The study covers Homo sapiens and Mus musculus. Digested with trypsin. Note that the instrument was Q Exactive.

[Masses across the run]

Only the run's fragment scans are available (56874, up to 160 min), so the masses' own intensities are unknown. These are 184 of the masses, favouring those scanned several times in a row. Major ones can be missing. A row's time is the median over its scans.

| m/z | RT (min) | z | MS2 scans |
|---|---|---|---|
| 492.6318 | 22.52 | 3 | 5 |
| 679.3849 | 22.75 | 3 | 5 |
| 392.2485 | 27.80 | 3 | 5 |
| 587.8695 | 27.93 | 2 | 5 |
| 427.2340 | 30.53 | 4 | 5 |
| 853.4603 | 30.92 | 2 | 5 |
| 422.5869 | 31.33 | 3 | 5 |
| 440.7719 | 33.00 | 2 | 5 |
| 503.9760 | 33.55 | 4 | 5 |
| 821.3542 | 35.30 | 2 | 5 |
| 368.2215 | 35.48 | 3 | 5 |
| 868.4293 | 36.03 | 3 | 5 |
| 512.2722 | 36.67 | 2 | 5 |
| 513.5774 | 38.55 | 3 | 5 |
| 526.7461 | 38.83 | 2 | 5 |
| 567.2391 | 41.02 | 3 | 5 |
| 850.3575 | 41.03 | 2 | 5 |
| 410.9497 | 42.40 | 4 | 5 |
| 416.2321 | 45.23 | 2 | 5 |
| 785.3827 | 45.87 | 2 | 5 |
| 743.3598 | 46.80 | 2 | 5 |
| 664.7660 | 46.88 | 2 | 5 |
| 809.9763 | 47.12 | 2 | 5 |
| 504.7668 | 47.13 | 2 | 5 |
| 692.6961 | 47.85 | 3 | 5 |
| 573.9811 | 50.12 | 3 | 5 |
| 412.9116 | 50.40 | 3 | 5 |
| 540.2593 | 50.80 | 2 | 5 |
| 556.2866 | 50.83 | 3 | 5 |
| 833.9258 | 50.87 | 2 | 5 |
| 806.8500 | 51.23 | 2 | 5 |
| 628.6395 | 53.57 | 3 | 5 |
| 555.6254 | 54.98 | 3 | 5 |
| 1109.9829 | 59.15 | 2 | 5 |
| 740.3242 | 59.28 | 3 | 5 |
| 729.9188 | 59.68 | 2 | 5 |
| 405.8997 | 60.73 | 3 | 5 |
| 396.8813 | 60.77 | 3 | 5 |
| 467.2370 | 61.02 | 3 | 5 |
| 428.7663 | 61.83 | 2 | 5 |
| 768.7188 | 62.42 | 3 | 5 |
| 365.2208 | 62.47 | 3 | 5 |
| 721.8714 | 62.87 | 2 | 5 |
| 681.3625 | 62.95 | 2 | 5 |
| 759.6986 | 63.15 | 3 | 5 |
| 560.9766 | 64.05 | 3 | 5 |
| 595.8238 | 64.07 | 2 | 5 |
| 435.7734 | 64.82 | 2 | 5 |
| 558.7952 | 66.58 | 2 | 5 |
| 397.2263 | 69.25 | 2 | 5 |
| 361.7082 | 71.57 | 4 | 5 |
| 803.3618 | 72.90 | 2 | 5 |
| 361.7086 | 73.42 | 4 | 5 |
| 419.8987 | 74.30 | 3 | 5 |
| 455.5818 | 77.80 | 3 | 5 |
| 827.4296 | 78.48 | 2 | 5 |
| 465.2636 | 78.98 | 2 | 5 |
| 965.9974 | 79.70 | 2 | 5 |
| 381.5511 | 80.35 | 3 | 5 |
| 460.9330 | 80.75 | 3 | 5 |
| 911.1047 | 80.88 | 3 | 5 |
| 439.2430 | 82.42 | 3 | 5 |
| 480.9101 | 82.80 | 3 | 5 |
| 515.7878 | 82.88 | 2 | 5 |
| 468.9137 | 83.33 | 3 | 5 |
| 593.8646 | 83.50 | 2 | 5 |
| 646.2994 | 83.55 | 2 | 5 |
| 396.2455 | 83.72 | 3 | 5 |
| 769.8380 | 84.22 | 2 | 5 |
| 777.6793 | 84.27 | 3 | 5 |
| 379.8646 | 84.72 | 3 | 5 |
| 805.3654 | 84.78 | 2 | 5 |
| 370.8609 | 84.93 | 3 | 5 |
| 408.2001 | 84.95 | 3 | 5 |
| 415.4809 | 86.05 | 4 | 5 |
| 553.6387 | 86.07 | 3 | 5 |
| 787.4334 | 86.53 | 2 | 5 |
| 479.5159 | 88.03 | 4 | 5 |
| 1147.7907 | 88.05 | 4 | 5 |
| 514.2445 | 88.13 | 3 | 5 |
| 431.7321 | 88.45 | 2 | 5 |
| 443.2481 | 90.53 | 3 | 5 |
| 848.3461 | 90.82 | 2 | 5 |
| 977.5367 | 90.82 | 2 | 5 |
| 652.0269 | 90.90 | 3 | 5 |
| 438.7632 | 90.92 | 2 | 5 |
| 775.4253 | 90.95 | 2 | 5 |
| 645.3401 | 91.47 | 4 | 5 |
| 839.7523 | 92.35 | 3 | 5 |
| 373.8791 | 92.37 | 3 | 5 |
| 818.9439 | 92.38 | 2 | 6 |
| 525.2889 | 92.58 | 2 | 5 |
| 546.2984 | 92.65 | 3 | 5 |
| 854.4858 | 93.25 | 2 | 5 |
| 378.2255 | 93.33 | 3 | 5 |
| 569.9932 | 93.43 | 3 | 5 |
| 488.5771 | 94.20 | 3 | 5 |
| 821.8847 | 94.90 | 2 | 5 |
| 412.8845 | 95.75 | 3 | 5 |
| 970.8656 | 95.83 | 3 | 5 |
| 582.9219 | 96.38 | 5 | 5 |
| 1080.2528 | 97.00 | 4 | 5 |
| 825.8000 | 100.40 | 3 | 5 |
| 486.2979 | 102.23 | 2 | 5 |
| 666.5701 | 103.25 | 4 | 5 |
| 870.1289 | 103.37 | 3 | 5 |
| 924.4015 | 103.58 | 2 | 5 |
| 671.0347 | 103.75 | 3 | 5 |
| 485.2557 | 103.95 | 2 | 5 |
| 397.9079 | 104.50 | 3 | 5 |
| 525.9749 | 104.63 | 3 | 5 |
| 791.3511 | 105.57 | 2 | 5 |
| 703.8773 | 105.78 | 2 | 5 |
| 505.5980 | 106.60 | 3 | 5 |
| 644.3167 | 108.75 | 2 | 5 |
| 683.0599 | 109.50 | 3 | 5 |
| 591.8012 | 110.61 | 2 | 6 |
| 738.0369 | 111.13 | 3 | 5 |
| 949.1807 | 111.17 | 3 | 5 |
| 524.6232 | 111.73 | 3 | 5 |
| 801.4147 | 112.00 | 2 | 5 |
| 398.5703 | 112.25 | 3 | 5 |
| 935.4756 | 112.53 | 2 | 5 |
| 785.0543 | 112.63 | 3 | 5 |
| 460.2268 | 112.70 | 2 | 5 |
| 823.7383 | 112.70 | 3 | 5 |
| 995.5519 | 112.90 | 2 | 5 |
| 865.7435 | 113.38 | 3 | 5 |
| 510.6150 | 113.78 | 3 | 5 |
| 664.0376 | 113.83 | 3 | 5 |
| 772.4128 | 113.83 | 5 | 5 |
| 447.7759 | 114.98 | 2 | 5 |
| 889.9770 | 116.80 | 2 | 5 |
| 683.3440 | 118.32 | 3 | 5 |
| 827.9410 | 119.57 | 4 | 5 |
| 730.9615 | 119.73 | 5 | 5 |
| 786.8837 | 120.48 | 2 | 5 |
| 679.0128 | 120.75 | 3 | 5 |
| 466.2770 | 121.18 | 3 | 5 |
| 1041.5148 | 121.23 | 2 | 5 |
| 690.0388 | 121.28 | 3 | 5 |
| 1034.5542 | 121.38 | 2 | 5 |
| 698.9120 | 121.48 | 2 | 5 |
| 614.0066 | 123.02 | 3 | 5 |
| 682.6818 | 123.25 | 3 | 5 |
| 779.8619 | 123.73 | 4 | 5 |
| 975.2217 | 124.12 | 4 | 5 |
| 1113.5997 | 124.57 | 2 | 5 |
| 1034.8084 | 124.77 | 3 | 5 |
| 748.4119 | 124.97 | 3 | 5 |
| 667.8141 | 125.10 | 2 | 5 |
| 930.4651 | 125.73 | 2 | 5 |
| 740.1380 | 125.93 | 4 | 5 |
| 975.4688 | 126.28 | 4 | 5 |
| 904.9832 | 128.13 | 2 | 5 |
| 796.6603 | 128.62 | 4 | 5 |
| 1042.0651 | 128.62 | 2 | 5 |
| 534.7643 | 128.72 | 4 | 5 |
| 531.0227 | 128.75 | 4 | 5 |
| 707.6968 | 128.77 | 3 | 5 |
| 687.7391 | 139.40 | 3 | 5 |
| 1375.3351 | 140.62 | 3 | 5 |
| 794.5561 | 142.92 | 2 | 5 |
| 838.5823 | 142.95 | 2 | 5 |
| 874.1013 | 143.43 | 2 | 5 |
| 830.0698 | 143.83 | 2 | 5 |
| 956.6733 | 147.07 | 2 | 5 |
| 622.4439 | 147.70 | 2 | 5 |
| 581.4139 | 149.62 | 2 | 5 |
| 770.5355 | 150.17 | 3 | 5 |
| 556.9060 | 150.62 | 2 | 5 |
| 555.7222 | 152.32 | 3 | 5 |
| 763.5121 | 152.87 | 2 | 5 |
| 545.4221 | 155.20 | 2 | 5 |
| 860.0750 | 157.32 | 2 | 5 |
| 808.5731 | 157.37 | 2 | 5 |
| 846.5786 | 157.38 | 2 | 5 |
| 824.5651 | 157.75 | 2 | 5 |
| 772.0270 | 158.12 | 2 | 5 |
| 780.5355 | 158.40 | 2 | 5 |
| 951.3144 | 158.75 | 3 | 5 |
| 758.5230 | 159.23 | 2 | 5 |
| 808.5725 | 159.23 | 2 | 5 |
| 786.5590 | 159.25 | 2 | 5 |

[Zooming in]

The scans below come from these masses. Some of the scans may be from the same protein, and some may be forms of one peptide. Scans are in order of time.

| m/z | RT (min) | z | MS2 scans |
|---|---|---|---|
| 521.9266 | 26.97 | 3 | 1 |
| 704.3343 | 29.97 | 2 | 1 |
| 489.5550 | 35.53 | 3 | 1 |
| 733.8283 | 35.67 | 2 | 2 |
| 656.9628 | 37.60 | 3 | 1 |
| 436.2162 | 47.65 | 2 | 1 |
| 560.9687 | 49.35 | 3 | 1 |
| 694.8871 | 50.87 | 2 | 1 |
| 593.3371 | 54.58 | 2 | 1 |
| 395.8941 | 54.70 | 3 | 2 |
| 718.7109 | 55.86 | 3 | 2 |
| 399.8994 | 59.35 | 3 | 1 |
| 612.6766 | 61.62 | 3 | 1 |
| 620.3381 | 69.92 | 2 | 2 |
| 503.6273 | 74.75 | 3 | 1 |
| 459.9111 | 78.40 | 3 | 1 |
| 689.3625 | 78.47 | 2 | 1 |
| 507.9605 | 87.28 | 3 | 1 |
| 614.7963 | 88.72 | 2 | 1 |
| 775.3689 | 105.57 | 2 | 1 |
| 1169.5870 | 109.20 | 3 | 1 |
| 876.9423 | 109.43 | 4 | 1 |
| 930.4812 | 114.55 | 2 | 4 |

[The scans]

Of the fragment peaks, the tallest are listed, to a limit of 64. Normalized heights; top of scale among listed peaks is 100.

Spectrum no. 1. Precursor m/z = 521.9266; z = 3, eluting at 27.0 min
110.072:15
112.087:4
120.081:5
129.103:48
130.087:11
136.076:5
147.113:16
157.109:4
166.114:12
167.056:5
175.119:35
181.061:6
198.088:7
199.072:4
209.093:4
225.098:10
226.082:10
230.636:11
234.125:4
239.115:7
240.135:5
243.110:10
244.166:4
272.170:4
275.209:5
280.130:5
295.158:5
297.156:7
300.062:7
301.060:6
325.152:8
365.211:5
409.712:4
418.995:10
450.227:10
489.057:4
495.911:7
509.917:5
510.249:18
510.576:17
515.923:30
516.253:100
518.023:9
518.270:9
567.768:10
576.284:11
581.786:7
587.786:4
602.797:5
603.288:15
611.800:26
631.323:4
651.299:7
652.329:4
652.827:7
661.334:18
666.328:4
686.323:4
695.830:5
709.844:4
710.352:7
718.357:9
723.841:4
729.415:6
Ions assigned: 175.119 y1, 166.114 y2²⁺, 230.636 y3²⁺, 295.158 y4²⁺, 718.357 y5, 611.800 y9²⁺, 661.334 y10²⁺, 243.110 b2, 576.284 b5, 157.109 y1-H2O, 567.768 y8-NH3²⁺, 602.797 y9-H2O²⁺, 603.288 y9-NH3²⁺, 652.329 y10-H2O²⁺, 652.827 y10-NH3²⁺, 709.844 y11-NH3²⁺, 225.098 b2-H2O, 226.082 b2-NH3, 325.152 b3-NH3, 686.323 b11-H2O²⁺, 515.923 parent-H2O³⁺, 516.253 parent-NH3³⁺, 112.087 R-NH3 immonium, 136.076 Y immonium
Peptide call: QNVAYNREEERR
Posterior probability: 99%
Source protein: Receptor-interacting serine/threonine-protein kinase 1 (RIPK1, Q13546)

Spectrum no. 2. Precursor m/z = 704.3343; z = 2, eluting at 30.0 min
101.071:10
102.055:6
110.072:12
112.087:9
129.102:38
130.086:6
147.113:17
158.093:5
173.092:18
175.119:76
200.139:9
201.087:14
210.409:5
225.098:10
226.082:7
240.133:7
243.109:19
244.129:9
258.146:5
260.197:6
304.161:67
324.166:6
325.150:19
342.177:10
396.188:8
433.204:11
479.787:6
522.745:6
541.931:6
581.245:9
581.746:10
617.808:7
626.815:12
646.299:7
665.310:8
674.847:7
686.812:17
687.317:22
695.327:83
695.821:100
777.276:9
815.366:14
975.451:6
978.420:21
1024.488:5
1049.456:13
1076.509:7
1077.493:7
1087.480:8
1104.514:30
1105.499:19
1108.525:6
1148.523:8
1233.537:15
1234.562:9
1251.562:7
Ions assigned: 175.119 y1, 304.161 y2, 433.204 y3, 243.109 b2, 342.177 b3, 1104.514 b9, 1233.537 b10, 158.093 y1-NH3, 815.366 y6-NH3, 978.420 y7-NH3, 1049.456 y8-NH3, 1148.523 y9-NH3, 225.098 b2-H2O, 226.082 b2-NH3, 324.166 b3-H2O, 325.150 b3-NH3, 396.188 b4-NH3, 1087.480 b9-NH3, 101.071 a1, 1076.509 a9, 695.327 parent-H2O²⁺, 695.821 parent-NH3²⁺, 102.055 E immonium, 112.087 R-NH3 immonium
Peptide call: QNVAYNREEER
Posterior probability: 99%
Source protein: Receptor-interacting serine/threonine-protein kinase 1 (RIPK1, Q13546)

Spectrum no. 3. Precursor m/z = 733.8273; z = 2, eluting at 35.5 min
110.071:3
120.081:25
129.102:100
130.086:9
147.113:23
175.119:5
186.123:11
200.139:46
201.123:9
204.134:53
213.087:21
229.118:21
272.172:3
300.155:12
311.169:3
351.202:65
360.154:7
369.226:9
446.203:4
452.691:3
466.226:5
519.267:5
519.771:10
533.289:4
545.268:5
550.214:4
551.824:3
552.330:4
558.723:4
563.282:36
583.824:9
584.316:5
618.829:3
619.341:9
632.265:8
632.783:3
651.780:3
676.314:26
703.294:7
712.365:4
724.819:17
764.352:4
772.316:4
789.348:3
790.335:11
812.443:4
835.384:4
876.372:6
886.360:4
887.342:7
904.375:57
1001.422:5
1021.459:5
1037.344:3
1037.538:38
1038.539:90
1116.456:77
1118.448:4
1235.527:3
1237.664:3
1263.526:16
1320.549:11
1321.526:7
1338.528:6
Ions assigned: 147.113 y1, 204.134 y2, 351.202 y3, 466.226 y4, 563.282 y5, 764.352 y7, 835.384 y8, 1021.459 y10, 676.314 y13²⁺, 446.203 b4, 632.265 b6, 703.294 b7, 790.335 b8, 904.375 b9, 452.691 b9²⁺, 1001.422 b10, 1116.456 b11, 558.723 b11²⁺, 1263.526 b12, 1320.549 b13, 129.102 y1-H2O, 130.086 y1-NH3, 186.123 y2-H2O, 545.268 y5-H2O, 772.316 b8-H2O, 886.360 b9-H2O, 887.342 b9-NH3, 550.214 b11-NH3²⁺, 651.780 b13-H2O²⁺, 1235.527 a12, 724.819 parent-H2O²⁺, 213.087 int(PD), 360.154 int(PDF), 120.081 F immonium
Peptide call: DSSRGEASNPDFGK
Posterior probability: 99%
Source protein: Solute carrier organic anion transporter family member 4A1 (SLCO4A1, Q96BD0)
Probable second peptide in the scan: VEAKPEVQSQPPR/2 at m/z 732.89, with 175.119 y1, 229.118 b2, 272.172 y2, 300.155 b3, 369.226 y3, 584.316 y5, 1037.538 y9

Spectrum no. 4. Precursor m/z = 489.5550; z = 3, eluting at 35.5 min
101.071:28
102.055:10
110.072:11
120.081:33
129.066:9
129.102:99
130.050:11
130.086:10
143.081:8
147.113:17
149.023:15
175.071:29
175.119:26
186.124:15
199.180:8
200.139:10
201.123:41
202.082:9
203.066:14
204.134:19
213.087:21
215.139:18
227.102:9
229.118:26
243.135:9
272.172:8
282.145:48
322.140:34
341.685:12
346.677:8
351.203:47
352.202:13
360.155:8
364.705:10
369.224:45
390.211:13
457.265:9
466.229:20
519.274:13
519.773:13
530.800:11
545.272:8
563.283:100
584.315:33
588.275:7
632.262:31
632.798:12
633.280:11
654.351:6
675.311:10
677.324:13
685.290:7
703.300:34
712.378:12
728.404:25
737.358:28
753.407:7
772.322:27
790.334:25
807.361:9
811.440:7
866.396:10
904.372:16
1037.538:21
Same neutral mass as scan 3, at another charge and at about the same time. The peaks in common include that scan's b7, b8, b9, y1, y2, y3, y4 and y5.
Ions assigned: 147.113 y1, 204.134 y2, 351.203 y3, 466.229 y4, 563.283 y5, 282.145 y5²⁺, 677.324 y6, 632.798 y12²⁺, 203.066 b2, 632.262 b6, 703.300 b7, 790.334 b8, 904.372 b9, 129.102 y1-H2O, 130.086 y1-NH3, 186.124 y2-H2O, 545.272 y5-H2O, 685.290 b7-H2O, 772.322 b8-H2O, 175.071 a2, 360.155 int(PDF), 102.055 E immonium, 120.081 F immonium
Peptide call: DSSRGEASNPDFGK
Posterior probability: 99%
Source protein: Solute carrier organic anion transporter family member 4A1 (SLCO4A1, Q96BD0)
Probable second peptide in the scan: VEAKPEVQSQPPR/3 at m/z 488.93, with 175.119 y1, 229.118 b2, 272.172 y2, 369.224 y3, 584.315 y5, 712.378 y6, 811.440 y7, 1037.538 y9

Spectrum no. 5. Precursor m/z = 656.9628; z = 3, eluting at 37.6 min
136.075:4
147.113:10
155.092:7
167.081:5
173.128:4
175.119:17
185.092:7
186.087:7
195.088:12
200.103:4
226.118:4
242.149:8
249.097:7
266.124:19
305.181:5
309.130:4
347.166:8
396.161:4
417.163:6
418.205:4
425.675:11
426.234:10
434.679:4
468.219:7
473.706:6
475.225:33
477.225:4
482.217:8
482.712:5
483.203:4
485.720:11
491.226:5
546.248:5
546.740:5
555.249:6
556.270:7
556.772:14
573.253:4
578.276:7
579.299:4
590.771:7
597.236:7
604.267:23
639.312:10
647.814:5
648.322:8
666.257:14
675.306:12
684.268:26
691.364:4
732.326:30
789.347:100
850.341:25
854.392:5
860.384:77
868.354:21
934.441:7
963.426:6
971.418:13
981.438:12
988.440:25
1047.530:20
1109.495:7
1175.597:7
Ions assigned: 175.119 y1, 347.166 y3, 418.205 y4, 475.225 y5, 604.267 y6, 675.306 y7, 732.326 y8, 789.347 y9, 860.384 y10, 988.440 y11, 195.088 b2, 309.130 b3, 396.161 b4, 597.236 b6, 684.268 b7, 868.354 b9, 434.679 b9²⁺, 981.438 b10, 491.226 b10²⁺, 1109.495 b11, 555.249 b11²⁺, 590.771 b12²⁺, 971.418 y11-NH3, 485.720 y11-H2O²⁺, 666.257 b7-H2O, 850.341 b9-H2O, 425.675 b9-H2O²⁺, 963.426 b10-H2O, 482.217 b10-H2O²⁺, 482.712 b10-NH3²⁺, 546.248 b11-H2O²⁺, 546.740 b11-NH3²⁺, 167.081 int(SP-H2O), 185.092 int(SP), 186.087 int(AGG), 200.103 int(QA), 242.149 int(LQ), 426.234 int(PSLQ)
Peptide call: GHNSSNSPSLQAGGAEGAGDR
Posterior probability: 99%
Source protein: Isoform 6 of Ankyrin repeat and KH domain-containing protein 1 (ANKHD1, Q8IWZ3-6)

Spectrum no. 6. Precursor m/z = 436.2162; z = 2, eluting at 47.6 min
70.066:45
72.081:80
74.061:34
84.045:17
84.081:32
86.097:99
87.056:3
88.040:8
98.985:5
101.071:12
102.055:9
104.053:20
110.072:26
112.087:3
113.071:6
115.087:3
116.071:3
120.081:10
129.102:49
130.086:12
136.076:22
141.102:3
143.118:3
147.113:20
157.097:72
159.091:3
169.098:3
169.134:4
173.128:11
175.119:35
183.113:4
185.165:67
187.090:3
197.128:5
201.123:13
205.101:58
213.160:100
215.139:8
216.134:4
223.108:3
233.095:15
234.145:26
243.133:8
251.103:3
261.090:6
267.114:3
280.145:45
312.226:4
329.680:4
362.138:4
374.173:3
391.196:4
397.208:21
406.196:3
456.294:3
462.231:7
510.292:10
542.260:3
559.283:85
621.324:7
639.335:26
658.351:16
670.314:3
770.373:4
Ions assigned: 147.113 y1, 234.145 y2, 397.208 y3, 510.292 y4, 639.335 y5, 770.373 y6, 233.095 b2, 362.138 b3, 129.102 y1-H2O, 130.086 y1-NH3, 216.134 y2-H2O, 621.324 y5-H2O, 74.061 a1, 205.101 a2, 374.173 int(MEI), 406.196 int(EIY), 84.045 E-H2O immonium, 84.081 K-NH3 immonium, 86.097 L/I immonium, 102.055 E immonium, 104.053 M immonium, 136.076 Y immonium
Peptide call: TMEIYSK
Posterior probability: 99%
Source protein: Replication factor C subunit 2 (RFC2, P35250)
Probable second peptide in the scan: VLVPATDR/2 at m/z 435.76, with 175.119 y1, 213.160 b2, 312.226 b3, 391.196 y3, 462.231 y4, 559.283 y5, 658.351 y6

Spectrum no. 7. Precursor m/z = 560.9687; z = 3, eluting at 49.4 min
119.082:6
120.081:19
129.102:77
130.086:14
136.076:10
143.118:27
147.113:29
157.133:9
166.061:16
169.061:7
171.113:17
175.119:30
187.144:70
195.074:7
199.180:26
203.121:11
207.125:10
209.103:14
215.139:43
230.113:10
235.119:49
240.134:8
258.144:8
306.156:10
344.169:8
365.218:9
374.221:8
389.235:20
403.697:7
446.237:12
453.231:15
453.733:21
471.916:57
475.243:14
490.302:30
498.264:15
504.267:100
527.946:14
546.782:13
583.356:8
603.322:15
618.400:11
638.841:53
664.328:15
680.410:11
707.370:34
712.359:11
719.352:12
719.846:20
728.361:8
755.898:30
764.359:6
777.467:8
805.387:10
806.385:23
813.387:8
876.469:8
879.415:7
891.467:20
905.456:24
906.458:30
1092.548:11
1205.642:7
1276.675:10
Ions assigned: 175.119 y1, 490.302 y4, 618.400 y5, 374.221 y6²⁺, 1092.548 y9, 546.782 y9²⁺, 1205.642 y10, 603.322 y10²⁺, 1276.675 y11, 638.841 y11²⁺, 707.370 y12²⁺, 471.916 y12³⁺, 755.898 y13²⁺, 504.267 y13³⁺, 527.946 y14³⁺, 171.113 b2, 365.218 y6-H2O²⁺, 143.118 a2, 306.156 int(APH)
Peptide call: VAPHALSEEEKTTLR
Posterior probability: 99%
Source protein: Importin-11 (IPO11, Q9UI26)

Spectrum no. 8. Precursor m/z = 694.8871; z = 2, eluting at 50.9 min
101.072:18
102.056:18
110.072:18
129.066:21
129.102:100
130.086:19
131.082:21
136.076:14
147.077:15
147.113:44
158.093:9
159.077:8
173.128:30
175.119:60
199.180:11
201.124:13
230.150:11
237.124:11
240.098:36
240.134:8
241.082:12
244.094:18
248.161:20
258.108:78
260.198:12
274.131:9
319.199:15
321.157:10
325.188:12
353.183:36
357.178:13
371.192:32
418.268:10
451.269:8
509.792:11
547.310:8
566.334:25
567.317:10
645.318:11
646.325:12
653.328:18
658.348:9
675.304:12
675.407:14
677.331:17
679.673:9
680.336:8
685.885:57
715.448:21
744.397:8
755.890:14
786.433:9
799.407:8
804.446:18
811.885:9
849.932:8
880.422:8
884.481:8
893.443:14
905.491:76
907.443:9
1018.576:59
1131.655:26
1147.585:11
Ions assigned: 147.113 y1, 248.161 y2, 319.199 y3, 418.268 y4, 547.310 y5, 675.407 y6, 804.446 y7, 905.491 y8, 1018.576 y9, 509.792 y9²⁺, 1131.655 y10, 566.334 y10²⁺, 258.108 b2, 371.192 b3, 129.102 y1-H2O, 130.086 y1-NH3, 230.150 y2-H2O, 786.433 y7-H2O, 240.098 b2-H2O, 241.082 b2-NH3, 353.183 b3-H2O, 567.317 b5-H2O, 102.056 a1, 685.885 parent-H2O²⁺, 101.072 Q immonium
Peptide call: EQILTEKEVATK
Posterior probability: 99%
Source protein: Protein AHNAK2 (AHNAK2, Q8IVF2)

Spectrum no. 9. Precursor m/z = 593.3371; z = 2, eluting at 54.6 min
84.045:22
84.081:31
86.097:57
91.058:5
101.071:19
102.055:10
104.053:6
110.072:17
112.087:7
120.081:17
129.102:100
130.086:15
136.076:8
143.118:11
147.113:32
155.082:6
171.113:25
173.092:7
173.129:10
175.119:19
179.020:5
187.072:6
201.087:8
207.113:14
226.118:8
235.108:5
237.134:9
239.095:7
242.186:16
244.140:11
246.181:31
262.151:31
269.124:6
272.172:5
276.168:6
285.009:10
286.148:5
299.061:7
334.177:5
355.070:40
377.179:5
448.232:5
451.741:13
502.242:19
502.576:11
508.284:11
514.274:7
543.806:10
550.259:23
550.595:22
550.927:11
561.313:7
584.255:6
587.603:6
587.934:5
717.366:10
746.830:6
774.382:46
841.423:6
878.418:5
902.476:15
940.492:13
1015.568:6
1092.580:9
Ions assigned: 147.113 y1, 246.181 y2, 717.366 y6, 774.382 y7, 902.476 y8, 451.741 y8²⁺, 1015.568 y9, 508.284 y9²⁺, 543.806 y10²⁺, 171.113 b2, 940.492 b9, 129.102 y1-H2O, 130.086 y1-NH3, 143.118 a2, 84.045 Q-NH3 immonium, 84.081 K-NH3 immonium, 86.097 L/I immonium, 101.071 Q immonium, 104.053 M immonium
Peptide call: VALKGPQMDVK
Posterior probability: 99%
Source protein: Protein AHNAK2 (AHNAK2, Q8IVF2)

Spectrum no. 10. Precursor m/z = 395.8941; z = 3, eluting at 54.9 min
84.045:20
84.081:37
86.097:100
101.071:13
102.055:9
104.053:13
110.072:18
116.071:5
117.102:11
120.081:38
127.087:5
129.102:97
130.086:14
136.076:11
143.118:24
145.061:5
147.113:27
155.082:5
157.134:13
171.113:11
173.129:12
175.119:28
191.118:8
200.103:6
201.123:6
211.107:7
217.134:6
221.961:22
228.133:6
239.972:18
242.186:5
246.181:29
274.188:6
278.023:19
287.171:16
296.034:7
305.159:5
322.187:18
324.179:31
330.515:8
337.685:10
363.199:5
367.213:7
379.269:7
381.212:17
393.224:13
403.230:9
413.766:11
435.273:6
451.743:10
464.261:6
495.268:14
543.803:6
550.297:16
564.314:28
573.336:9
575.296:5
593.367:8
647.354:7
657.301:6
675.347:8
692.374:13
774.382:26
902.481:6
Same neutral mass as scan 9, at another charge and at about the same time. Shared peaks include scan 9's b2, y1, y2, y7, y8, y8²⁺ and y10²⁺.
Ions assigned: 147.113 y1, 246.181 y2, 774.382 y7, 902.481 y8, 451.743 y8²⁺, 543.803 y10²⁺, 171.113 b2, 129.102 y1-H2O, 130.086 y1-NH3, 143.118 a2, 84.045 Q-NH3 immonium, 84.081 K-NH3 immonium, 86.097 L/I immonium, 101.071 Q immonium, 104.053 M immonium
Peptide call: VALKGPQMDVK
Posterior probability: 99%
Source protein: Protein AHNAK2 (AHNAK2, Q8IVF2)

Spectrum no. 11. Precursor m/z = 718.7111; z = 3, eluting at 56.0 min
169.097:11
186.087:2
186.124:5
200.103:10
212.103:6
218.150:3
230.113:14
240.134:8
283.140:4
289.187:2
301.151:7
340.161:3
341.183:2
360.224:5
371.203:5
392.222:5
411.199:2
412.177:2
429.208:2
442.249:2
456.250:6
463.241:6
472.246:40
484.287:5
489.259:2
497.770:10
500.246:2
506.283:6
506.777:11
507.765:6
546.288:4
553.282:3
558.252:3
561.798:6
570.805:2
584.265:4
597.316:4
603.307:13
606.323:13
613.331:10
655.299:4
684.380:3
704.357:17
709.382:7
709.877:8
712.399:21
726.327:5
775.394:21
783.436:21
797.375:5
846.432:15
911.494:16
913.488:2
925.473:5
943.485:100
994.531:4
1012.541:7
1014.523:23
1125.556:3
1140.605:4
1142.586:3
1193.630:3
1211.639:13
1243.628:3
Ions assigned: 218.150 y2, 289.187 y3, 360.224 y4, 546.288 y6, 603.307 y7, 704.357 y8, 775.394 y9, 846.432 y10, 943.485 y11, 472.246 y11²⁺, 1014.523 y12, 507.765 y12²⁺, 1142.586 y13, 1243.628 y14, 186.087 b3, 371.203 b5, 484.287 b6, 613.331 b7, 712.399 b8, 783.436 b9, 392.222 b9²⁺, 911.494 b10, 456.250 b10²⁺, 1012.541 b11, 506.777 b11²⁺, 1140.605 b12, 570.805 b12²⁺, 1211.639 b13, 606.323 b13²⁺, 925.473 y11-H2O, 463.241 y11-H2O²⁺, 1125.556 y13-NH3, 994.531 b11-H2O, 497.770 b11-H2O²⁺, 561.798 b12-H2O²⁺, 1193.630 b13-H2O, 597.316 b13-H2O²⁺, 169.097 int(AP), 186.124 int(GK), 200.103 int(AQ), 212.103 int(QT-H2O), 230.113 int(QT), 240.134 int(APA), 283.140 int(AQT-H2O), 301.151 int(AQT), 341.183 int(PAAT), 429.208 int(AQTQ)
Peptide call: GGAGKLEVAQTQAPAATGGEAAAK
Posterior probability: 99%
Source protein: Protein AHNAK2 (AHNAK2, Q8IVF2)

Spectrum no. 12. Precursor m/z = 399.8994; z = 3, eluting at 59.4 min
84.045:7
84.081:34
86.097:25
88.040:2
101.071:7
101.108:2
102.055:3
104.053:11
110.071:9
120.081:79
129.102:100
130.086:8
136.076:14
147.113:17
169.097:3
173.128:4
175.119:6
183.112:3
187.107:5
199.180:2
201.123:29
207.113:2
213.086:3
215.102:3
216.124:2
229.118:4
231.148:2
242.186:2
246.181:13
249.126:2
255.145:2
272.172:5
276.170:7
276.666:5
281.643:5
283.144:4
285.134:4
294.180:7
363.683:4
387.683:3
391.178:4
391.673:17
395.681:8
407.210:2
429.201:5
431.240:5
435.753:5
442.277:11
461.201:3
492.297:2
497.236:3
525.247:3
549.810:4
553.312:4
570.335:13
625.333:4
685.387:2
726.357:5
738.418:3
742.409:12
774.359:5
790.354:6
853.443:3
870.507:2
Ions assigned: 147.113 y1, 246.181 y2, 685.387 y6, 742.409 y7, 870.507 y8, 435.753 y8²⁺, 492.297 y9²⁺, 549.810 y10²⁺, 215.102 b2, 738.418 b7, 129.102 y1-H2O, 130.086 y1-NH3, 187.107 a2, 84.045 Q-NH3 immonium, 84.081 K-NH3 immonium, 86.097 L/I immonium, 88.040 D immonium, 101.071 Q immonium, 101.108 K immonium
Peptide call: VDLKGPQVDVK
Posterior probability: 99%
Source protein: Protein AHNAK2 (AHNAK2, Q8IVF2)

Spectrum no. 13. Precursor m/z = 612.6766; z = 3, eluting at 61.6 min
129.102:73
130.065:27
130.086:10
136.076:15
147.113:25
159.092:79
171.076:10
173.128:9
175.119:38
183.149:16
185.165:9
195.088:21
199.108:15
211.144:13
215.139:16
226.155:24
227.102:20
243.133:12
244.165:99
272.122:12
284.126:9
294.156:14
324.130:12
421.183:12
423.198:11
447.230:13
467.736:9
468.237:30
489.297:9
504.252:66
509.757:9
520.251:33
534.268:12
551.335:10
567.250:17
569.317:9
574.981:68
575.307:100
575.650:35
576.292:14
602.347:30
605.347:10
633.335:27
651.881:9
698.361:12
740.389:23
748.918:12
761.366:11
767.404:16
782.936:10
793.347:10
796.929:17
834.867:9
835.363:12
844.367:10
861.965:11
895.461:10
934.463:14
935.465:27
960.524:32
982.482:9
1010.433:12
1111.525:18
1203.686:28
Ions assigned: 147.113 y1, 244.165 y2, 551.335 y5, 489.297 y10²⁺, 1203.686 y12, 602.347 y12²⁺, 651.881 y13²⁺, 748.918 y15²⁺, 861.965 y17²⁺, 574.981 y17³⁺, 211.144 b2, 534.268 b5, 633.335 b6, 740.389 b15²⁺, 796.929 b16²⁺, 129.102 y1-H2O, 130.086 y1-NH3, 226.155 y2-H2O, 183.149 a2, 284.126 int(PEG), 294.156 int(GHV), 324.130 int(EGH), 421.183 int(PEGH), 423.198 int(EGHV), 520.251 int(PEGHV)
Peptide call: LPEGHVPEGAGLKGHLPK
Posterior probability: 99%
Source protein: Protein AHNAK2 (AHNAK2, Q8IVF2)

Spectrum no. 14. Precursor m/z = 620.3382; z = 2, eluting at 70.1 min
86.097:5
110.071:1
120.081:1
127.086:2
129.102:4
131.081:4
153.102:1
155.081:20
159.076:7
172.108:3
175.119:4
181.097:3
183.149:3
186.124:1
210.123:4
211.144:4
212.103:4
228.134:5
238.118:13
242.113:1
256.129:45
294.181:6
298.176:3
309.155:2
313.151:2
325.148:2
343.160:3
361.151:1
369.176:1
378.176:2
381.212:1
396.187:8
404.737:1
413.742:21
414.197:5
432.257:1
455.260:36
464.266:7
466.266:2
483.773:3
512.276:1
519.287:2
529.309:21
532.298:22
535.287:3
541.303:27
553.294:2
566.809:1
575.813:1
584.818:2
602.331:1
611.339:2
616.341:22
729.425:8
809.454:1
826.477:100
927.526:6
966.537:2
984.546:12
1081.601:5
Ions assigned: 175.119 y1, 432.257 y4, 529.309 y5, 616.341 y6, 729.425 y7, 826.477 y8, 413.742 y8²⁺, 927.526 y9, 464.266 y9²⁺, 984.546 y10, 1081.601 y11, 541.303 y11²⁺, 584.818 y12²⁺, 159.076 b2, 256.129 b3, 313.151 b4, 414.197 b5, 809.454 y8-NH3, 404.737 y8-H2O²⁺, 455.260 y9-H2O²⁺, 966.537 y10-H2O, 483.773 y10-H2O²⁺, 532.298 y11-H2O²⁺, 575.813 y12-H2O²⁺, 238.118 b3-H2O, 396.187 b5-H2O, 131.081 a2, 228.134 a3, 611.339 parent-H2O²⁺, 127.086 int(PG-CO), 155.081 int(PG), 183.149 int(PL-CO), 211.144 int(PL), 242.113 int(SPG), 298.176 int(PLS), 343.160 int(SPGT), 466.266 int(PGTPL), 553.294 int(PGTPLS), 86.097 L/I immonium
Peptide call: ASPGTPLSPGSLR
Posterior probability: 99%
Source protein: Solute carrier organic anion transporter family member 4A1 (SLCO4A1, Q96BD0)

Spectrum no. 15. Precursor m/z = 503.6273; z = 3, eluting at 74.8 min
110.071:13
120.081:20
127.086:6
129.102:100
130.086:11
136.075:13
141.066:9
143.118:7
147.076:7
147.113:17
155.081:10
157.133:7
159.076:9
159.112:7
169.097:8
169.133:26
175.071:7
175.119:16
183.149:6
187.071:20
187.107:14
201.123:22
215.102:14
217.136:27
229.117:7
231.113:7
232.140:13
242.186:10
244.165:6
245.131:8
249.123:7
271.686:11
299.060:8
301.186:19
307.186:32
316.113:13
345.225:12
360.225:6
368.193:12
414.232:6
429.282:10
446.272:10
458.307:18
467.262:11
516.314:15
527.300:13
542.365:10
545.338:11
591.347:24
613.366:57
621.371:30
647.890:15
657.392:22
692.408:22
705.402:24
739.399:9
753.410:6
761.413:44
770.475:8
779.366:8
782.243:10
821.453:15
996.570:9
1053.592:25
Ions assigned: 147.113 y1, 244.165 y2, 301.186 y3, 429.282 y4, 542.365 y5, 271.686 y5²⁺, 657.392 y6, 770.475 y7, 996.570 y9, 1053.592 y10, 527.300 y10²⁺, 591.347 y11²⁺, 647.890 y12²⁺, 705.402 y13²⁺, 215.102 b2, 739.399 b7, 129.102 y1-H2O, 130.086 y1-NH3, 187.107 a2, 414.232 int(DLKG)
Peptide call: VDLKGPEIDIKGPK
Posterior probability: 99%
Source protein: Protein AHNAK2 (AHNAK2, Q8IVF2)
Probable second peptide in the scan: ADEAYLIGR/2 at m/z 504.26, with 175.119 y1, 187.071 b2, 232.140 y2, 316.113 b3, 345.225 y3, 458.307 y4, 621.371 y5, 692.408 y6, 821.453 y7

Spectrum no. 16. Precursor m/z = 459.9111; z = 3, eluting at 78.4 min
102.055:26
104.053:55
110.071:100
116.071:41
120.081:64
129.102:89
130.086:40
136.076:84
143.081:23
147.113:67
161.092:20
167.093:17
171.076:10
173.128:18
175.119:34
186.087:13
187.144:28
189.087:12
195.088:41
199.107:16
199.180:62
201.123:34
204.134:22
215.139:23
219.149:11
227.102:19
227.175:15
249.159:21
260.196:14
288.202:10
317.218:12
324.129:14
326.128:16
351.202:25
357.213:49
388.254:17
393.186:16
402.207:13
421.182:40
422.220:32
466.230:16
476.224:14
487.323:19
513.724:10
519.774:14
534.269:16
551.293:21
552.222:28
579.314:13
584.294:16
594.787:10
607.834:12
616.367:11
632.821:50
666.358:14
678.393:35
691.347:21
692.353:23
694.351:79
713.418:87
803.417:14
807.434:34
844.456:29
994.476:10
Ions assigned: 147.113 y1, 260.196 y2, 317.218 y3, 388.254 y4, 487.323 y5, 616.367 y6, 713.418 y7, 357.213 y7²⁺, 844.456 y8, 519.774 y10²⁺, 584.294 y11²⁺, 632.821 y12²⁺, 534.269 b5, 129.102 y1-H2O, 130.086 y1-NH3, 324.129 int(EGH), 326.128 int(GHM), 421.182 int(PEGH), 552.222 int(PEGHM), 102.055 E immonium, 104.053 M immonium, 110.071 H immonium
Peptide call: LPEGHMPEVAGLK
Posterior probability: 99%
Source protein: Protein AHNAK2 (AHNAK2, Q8IVF2)

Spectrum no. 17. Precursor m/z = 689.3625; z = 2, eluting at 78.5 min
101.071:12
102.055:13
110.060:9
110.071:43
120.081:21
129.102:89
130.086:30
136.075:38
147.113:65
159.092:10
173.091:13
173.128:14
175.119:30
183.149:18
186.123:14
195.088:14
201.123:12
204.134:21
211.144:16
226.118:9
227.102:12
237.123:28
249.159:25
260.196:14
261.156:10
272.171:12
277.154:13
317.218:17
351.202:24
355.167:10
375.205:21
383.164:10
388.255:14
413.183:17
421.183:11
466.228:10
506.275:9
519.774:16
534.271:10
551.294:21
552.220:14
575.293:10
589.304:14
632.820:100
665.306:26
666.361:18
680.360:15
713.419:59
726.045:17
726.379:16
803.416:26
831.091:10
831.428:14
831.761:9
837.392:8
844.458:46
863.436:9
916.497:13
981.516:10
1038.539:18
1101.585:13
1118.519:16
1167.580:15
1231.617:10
The same neutral mass as scan 16, at another charge and at about the same time. Recurring here: scan 16's y1, y2, y3, y4, y7, y8, y10²⁺ and y12²⁺.
Ions assigned: 147.113 y1, 260.196 y2, 317.218 y3, 388.255 y4, 713.419 y7, 844.458 y8, 981.516 y9, 1038.539 y10, 519.774 y10²⁺, 1167.580 y11, 632.820 y12²⁺, 211.144 b2, 534.271 b5, 665.306 b6, 1118.519 b11, 1231.617 b12, 129.102 y1-H2O, 130.086 y1-NH3, 575.293 y11-H2O²⁺, 183.149 a2, 506.275 a5, 680.360 parent-H2O²⁺, 195.088 int(GH), 227.102 int(PE), 421.183 int(PEGH), 552.220 int(PEGHM), 102.055 E immonium, 110.071 H immonium
Peptide call: LPEGHMPEVAGLK
Posterior probability: 99%
Source protein: Protein AHNAK2 (AHNAK2, Q8IVF2)

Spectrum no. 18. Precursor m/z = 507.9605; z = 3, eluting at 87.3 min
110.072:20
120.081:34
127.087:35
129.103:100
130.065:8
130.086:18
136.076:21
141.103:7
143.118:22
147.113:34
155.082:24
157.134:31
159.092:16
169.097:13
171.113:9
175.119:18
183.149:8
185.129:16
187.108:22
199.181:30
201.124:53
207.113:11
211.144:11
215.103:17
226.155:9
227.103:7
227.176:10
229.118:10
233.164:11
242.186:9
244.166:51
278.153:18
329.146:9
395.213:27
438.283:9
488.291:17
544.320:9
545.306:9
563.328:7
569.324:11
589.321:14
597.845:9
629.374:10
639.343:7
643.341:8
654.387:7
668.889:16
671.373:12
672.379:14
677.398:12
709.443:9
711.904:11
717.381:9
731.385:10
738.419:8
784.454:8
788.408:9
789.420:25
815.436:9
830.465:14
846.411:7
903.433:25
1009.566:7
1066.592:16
Ions assigned: 147.113 y1, 244.166 y2, 671.373 y6, 784.454 y7, 1009.566 y9, 1066.592 y10, 597.845 y11²⁺, 654.387 y12²⁺, 711.904 y13²⁺, 215.103 b2, 738.419 b7, 129.103 y1-H2O, 130.086 y1-NH3, 226.155 y2-H2O, 187.108 a2, 329.146 int(DVN)
Peptide call: VDLKGPQIDVNVPK
Posterior probability: 99%
Source protein: Protein AHNAK2 (AHNAK2, Q8IVF2)

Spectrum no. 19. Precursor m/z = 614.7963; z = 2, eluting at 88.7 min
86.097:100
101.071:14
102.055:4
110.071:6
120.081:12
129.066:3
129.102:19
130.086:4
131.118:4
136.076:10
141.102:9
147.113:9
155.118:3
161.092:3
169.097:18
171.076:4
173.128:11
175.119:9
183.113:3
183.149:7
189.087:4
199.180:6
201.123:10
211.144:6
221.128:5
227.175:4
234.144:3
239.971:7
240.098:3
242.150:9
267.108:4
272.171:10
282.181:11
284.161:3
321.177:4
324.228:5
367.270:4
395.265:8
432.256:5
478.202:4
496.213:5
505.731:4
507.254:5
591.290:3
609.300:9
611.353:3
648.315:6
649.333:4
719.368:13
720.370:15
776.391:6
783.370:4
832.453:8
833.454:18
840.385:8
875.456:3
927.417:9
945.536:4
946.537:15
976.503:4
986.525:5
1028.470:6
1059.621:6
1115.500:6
Ions assigned: 147.113 y1, 234.144 y2, 321.177 y3, 507.254 y4, 783.370 y6, 840.385 y7, 927.417 y8, 1028.470 y9, 1115.500 y10, 201.123 b2, 129.102 y1-H2O, 130.086 y1-NH3, 505.731 y9-H2O²⁺, 183.113 b2-H2O, 284.161 b3-H2O, 173.128 a2, 86.097 L/I immonium, 102.055 E immonium, 120.081 F immonium
Peptide call: LSTSGFEWSSK
Posterior probability: 99%
Source protein: Protein AHNAK2 (AHNAK2, Q8IVF2)
Probable second peptide in the scan: APILIATDVASR/2 at m/z 613.86, with 169.097 b2, 175.119 y1, 282.181 b3, 395.265 b4, 432.256 y4, 719.368 y7, 832.453 y8, 945.536 y9

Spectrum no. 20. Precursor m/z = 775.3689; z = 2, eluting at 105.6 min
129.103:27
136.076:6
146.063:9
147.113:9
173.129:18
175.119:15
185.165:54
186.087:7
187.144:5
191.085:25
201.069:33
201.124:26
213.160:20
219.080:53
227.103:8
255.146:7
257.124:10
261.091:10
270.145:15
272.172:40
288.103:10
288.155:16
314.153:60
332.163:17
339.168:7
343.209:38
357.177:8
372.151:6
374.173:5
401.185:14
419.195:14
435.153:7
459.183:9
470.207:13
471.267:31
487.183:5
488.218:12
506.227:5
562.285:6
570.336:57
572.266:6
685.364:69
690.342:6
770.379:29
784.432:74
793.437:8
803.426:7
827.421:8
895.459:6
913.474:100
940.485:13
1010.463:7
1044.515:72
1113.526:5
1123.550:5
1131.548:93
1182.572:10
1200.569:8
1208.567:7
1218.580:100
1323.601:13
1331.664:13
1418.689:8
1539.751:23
Ions assigned: 175.119 y1, 272.172 y2, 343.209 y3, 471.267 y4, 570.336 y5, 685.364 y6, 784.432 y7, 913.474 y8, 1044.515 y9, 1131.548 y10, 1218.580 y11, 1331.664 y12, 1418.689 y13, 219.080 b2, 332.163 b3, 419.195 b4, 506.227 b5, 255.146 y2-NH3, 895.459 y8-H2O, 1200.569 y11-H2O, 201.069 b2-H2O, 314.153 b3-H2O, 401.185 b4-H2O, 488.218 b5-H2O, 191.085 a2, 173.129 int(SL-CO), 201.124 int(SL), 261.091 int(ME), 270.145 int(SLS-H2O), 288.155 int(SLS), 435.153 int(SSME)
Peptide call: MSLSSMEVDVQAPR
Posterior probability: 99%
Source protein: Protein AHNAK2 (AHNAK2, Q8IVF2)
Probable second peptide in the scan: LVSDGQALPEMEIHLQTNAEK/3 at m/z 775.06, with 147.113 y1, 213.160 b2, 562.285 y5, 690.342 y6, 803.426 y7, 940.485 y8, 1539.751 y13

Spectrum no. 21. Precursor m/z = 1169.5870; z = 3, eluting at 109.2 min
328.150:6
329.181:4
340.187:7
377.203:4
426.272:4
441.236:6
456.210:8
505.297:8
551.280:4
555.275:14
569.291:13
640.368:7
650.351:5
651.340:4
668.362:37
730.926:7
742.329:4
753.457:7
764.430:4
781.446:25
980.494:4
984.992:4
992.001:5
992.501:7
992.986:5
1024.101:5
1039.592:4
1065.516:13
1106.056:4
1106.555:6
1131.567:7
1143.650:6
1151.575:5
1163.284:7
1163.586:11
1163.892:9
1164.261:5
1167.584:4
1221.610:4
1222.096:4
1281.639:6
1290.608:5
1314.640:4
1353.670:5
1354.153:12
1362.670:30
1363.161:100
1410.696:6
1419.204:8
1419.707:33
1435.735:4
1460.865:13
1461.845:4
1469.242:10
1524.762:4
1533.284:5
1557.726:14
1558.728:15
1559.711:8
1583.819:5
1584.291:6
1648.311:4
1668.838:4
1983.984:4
Ions assigned: 377.203 y3, 505.297 y4, 1151.575 y10, 1557.726 y14, 992.001 y18²⁺, 1362.670 y25²⁺, 1419.204 y26²⁺, 340.187 b3, 441.236 b4, 569.291 b5, 668.362 b6, 781.446 b7, 1353.670 y25-H2O²⁺, 1354.153 y25-NH3²⁺, 1410.696 y26-NH3²⁺, 551.280 b5-H2O, 650.351 b6-H2O, 651.340 b6-NH3, 764.430 b7-NH3, 640.368 a6, 328.150 int(PET), 329.181 int(TQV), 426.272 int(PLSK), 456.210 int(PETQ), 555.275 int(PETQV), 992.501 y18²⁺ isotope, 1363.161 y25²⁺ isotope, 1419.707 y26²⁺ isotope, 1558.728 y14 isotope
Peptide call: LPETQVLPGEIDETPLSKPGHDLASMEDKTEK via the M+2 peak
Posterior probability: 90%
Source protein: Protein AHNAK2 (AHNAK2, Q8IVF2)

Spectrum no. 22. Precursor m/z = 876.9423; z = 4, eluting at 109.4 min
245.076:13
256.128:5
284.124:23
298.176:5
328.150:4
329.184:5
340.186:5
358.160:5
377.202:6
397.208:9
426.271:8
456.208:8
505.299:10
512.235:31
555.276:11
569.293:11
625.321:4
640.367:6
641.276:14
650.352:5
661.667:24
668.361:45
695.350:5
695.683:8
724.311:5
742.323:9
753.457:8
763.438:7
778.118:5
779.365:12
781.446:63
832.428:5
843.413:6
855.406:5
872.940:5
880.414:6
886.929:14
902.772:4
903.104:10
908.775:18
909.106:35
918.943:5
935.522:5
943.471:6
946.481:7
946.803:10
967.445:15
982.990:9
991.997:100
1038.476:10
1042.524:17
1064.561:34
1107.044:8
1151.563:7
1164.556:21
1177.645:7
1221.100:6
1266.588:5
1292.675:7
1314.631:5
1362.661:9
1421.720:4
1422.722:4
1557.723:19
Ions assigned: 377.202 y3, 505.299 y4, 880.414 y7, 967.445 y8, 1038.476 y9, 1151.563 y10, 1266.588 y11, 1557.723 y14, 779.365 y14²⁺, 843.413 y15²⁺, 886.929 y16²⁺, 943.471 y17²⁺, 991.997 y18²⁺, 661.667 y18³⁺, 1042.524 y19²⁺, 695.350 y19³⁺, 1107.044 y20²⁺, 1164.556 y21²⁺, 1221.100 y22²⁺, 1362.661 y25²⁺, 908.775 y25³⁺, 340.186 b3, 569.293 b5, 668.361 b6, 781.446 b7, 935.522 b9, 1064.561 b10, 1177.645 b11, 1292.675 b12, 1421.720 b13, 982.990 y18-H2O²⁺, 650.352 b6-H2O, 763.438 b7-H2O, 640.367 a6, 753.457 a7, 245.076 int(DE), 284.124 int(PGE), 298.176 int(PLS), 328.150 int(PET), 329.184 int(TQV), 358.160 int(EID), 397.208 int(LPGE), 426.271 int(PLSK), 456.208 int(PETQ), 512.235 int(PGEID), 555.276 int(PETQV), 641.276 int(PGEIDE), 695.683 y19³⁺ isotope, 909.106 y25³⁺ isotope, 1422.722 b13 isotope
Peptide call: LPETQVLPGEIDETPLSKPGHDLASMEDKTEK
Posterior probability: 98%
Source protein: Protein AHNAK2 (AHNAK2, Q8IVF2)

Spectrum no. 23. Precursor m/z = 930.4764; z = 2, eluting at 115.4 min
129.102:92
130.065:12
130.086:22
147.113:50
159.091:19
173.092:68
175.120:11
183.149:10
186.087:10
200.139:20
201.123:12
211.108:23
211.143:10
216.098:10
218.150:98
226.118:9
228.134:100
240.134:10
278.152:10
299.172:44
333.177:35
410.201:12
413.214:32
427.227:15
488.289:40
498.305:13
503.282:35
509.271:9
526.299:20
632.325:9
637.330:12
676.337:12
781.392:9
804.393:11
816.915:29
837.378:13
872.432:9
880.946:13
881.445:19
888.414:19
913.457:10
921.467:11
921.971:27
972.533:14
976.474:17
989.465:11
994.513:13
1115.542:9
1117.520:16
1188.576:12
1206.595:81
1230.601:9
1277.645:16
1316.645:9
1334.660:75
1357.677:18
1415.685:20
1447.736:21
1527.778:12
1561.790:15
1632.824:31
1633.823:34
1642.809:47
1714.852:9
Ions assigned: 147.113 y1, 503.282 y5, 632.325 y6, 1115.542 b9, 1357.677 b11, 129.102 y1-H2O, 130.086 y1-NH3, 240.134 b2-H2O, 921.467 parent-H2O²⁺
Peptide call: KELQDLEQMLEGALDK
Posterior probability: 80%
Alternatives: KELQDLEQMLEGLADK, 5%
Two adjacent residues could be the other way round.
Source protein: Gasdermin-A2 (Gsdma2, Q32M21, Mus musculus), if the peptide is right

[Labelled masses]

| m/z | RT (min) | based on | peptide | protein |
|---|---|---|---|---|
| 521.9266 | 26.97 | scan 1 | QNVAYNREEERR | RIPK1 |
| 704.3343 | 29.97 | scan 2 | QNVAYNREEER | RIPK1 |
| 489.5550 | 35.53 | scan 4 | DSSRGEASNPDFGK | SLCO4A1 |
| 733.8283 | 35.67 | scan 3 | DSSRGEASNPDFGK | SLCO4A1 |
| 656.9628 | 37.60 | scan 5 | GHNSSNSPSLQAGGAEGAGDR | ANKHD1 |
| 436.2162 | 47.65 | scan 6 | TMEIYSK | RFC2 |
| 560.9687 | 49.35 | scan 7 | VAPHALSEEEKTTLR | IPO11 |
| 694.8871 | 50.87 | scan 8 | EQILTEKEVATK | AHNAK2 |
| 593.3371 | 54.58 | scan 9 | VALKGPQMDVK | AHNAK2 |
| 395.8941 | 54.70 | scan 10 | VALKGPQMDVK | AHNAK2 |
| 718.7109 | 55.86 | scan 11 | GGAGKLEVAQTQAPAATGGEAAAK | AHNAK2 |
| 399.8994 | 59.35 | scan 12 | VDLKGPQVDVK | AHNAK2 |
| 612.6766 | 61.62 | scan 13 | LPEGHVPEGAGLKGHLPK | AHNAK2 |
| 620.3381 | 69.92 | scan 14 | ASPGTPLSPGSLR | SLCO4A1 |
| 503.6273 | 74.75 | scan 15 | VDLKGPEIDIKGPK | AHNAK2 |
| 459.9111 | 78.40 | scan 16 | LPEGHMPEVAGLK | AHNAK2 |
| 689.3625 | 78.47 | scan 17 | LPEGHMPEVAGLK | AHNAK2 |
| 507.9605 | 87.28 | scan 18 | VDLKGPQIDVNVPK | AHNAK2 |
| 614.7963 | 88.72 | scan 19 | LSTSGFEWSSK | AHNAK2 |
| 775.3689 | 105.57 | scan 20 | MSLSSMEVDVQAPR | AHNAK2 |
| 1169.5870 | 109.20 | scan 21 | LPETQVLPGEIDETPLSKPGHDLASMEDKTEK via the M+2 peak | AHNAK2 |
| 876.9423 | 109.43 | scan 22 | LPETQVLPGEIDETPLSKPGHDLASMEDKTEK | AHNAK2 |
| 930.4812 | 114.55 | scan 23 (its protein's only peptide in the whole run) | KELQDLEQMLEGALDK (uncertain) | Gsdma2, if the peptide is right (rests on one peptide) |

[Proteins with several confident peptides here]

- Scans 1 and 2: 2 peptides of Receptor-interacting serine/threonine-protein kinase 1 (RIPK1, Q13546). These scans cover residues 401-412 of its 671 residues.
- Scans 3, 4 and 14: 2 peptides of Solute carrier organic anion transporter family member 4A1 (SLCO4A1, Q96BD0). These scans cover residues 33-45 and 354-367 of its 722 residues.
- Scans 8, 9, 10, 11, 12, 13, 15, 16, 17, 18, 19, 20, 21 and 22: 11 peptides of Protein AHNAK2 (AHNAK2, Q8IVF2). These scans cover residues 660-671, 794-807, 1424-1437, 1754-1764, 2056-2073, 4394-4407, 4531-4543, 4559-4569, 4633-4643, 5208-5231 and 5315-5346 of its 5795 residues.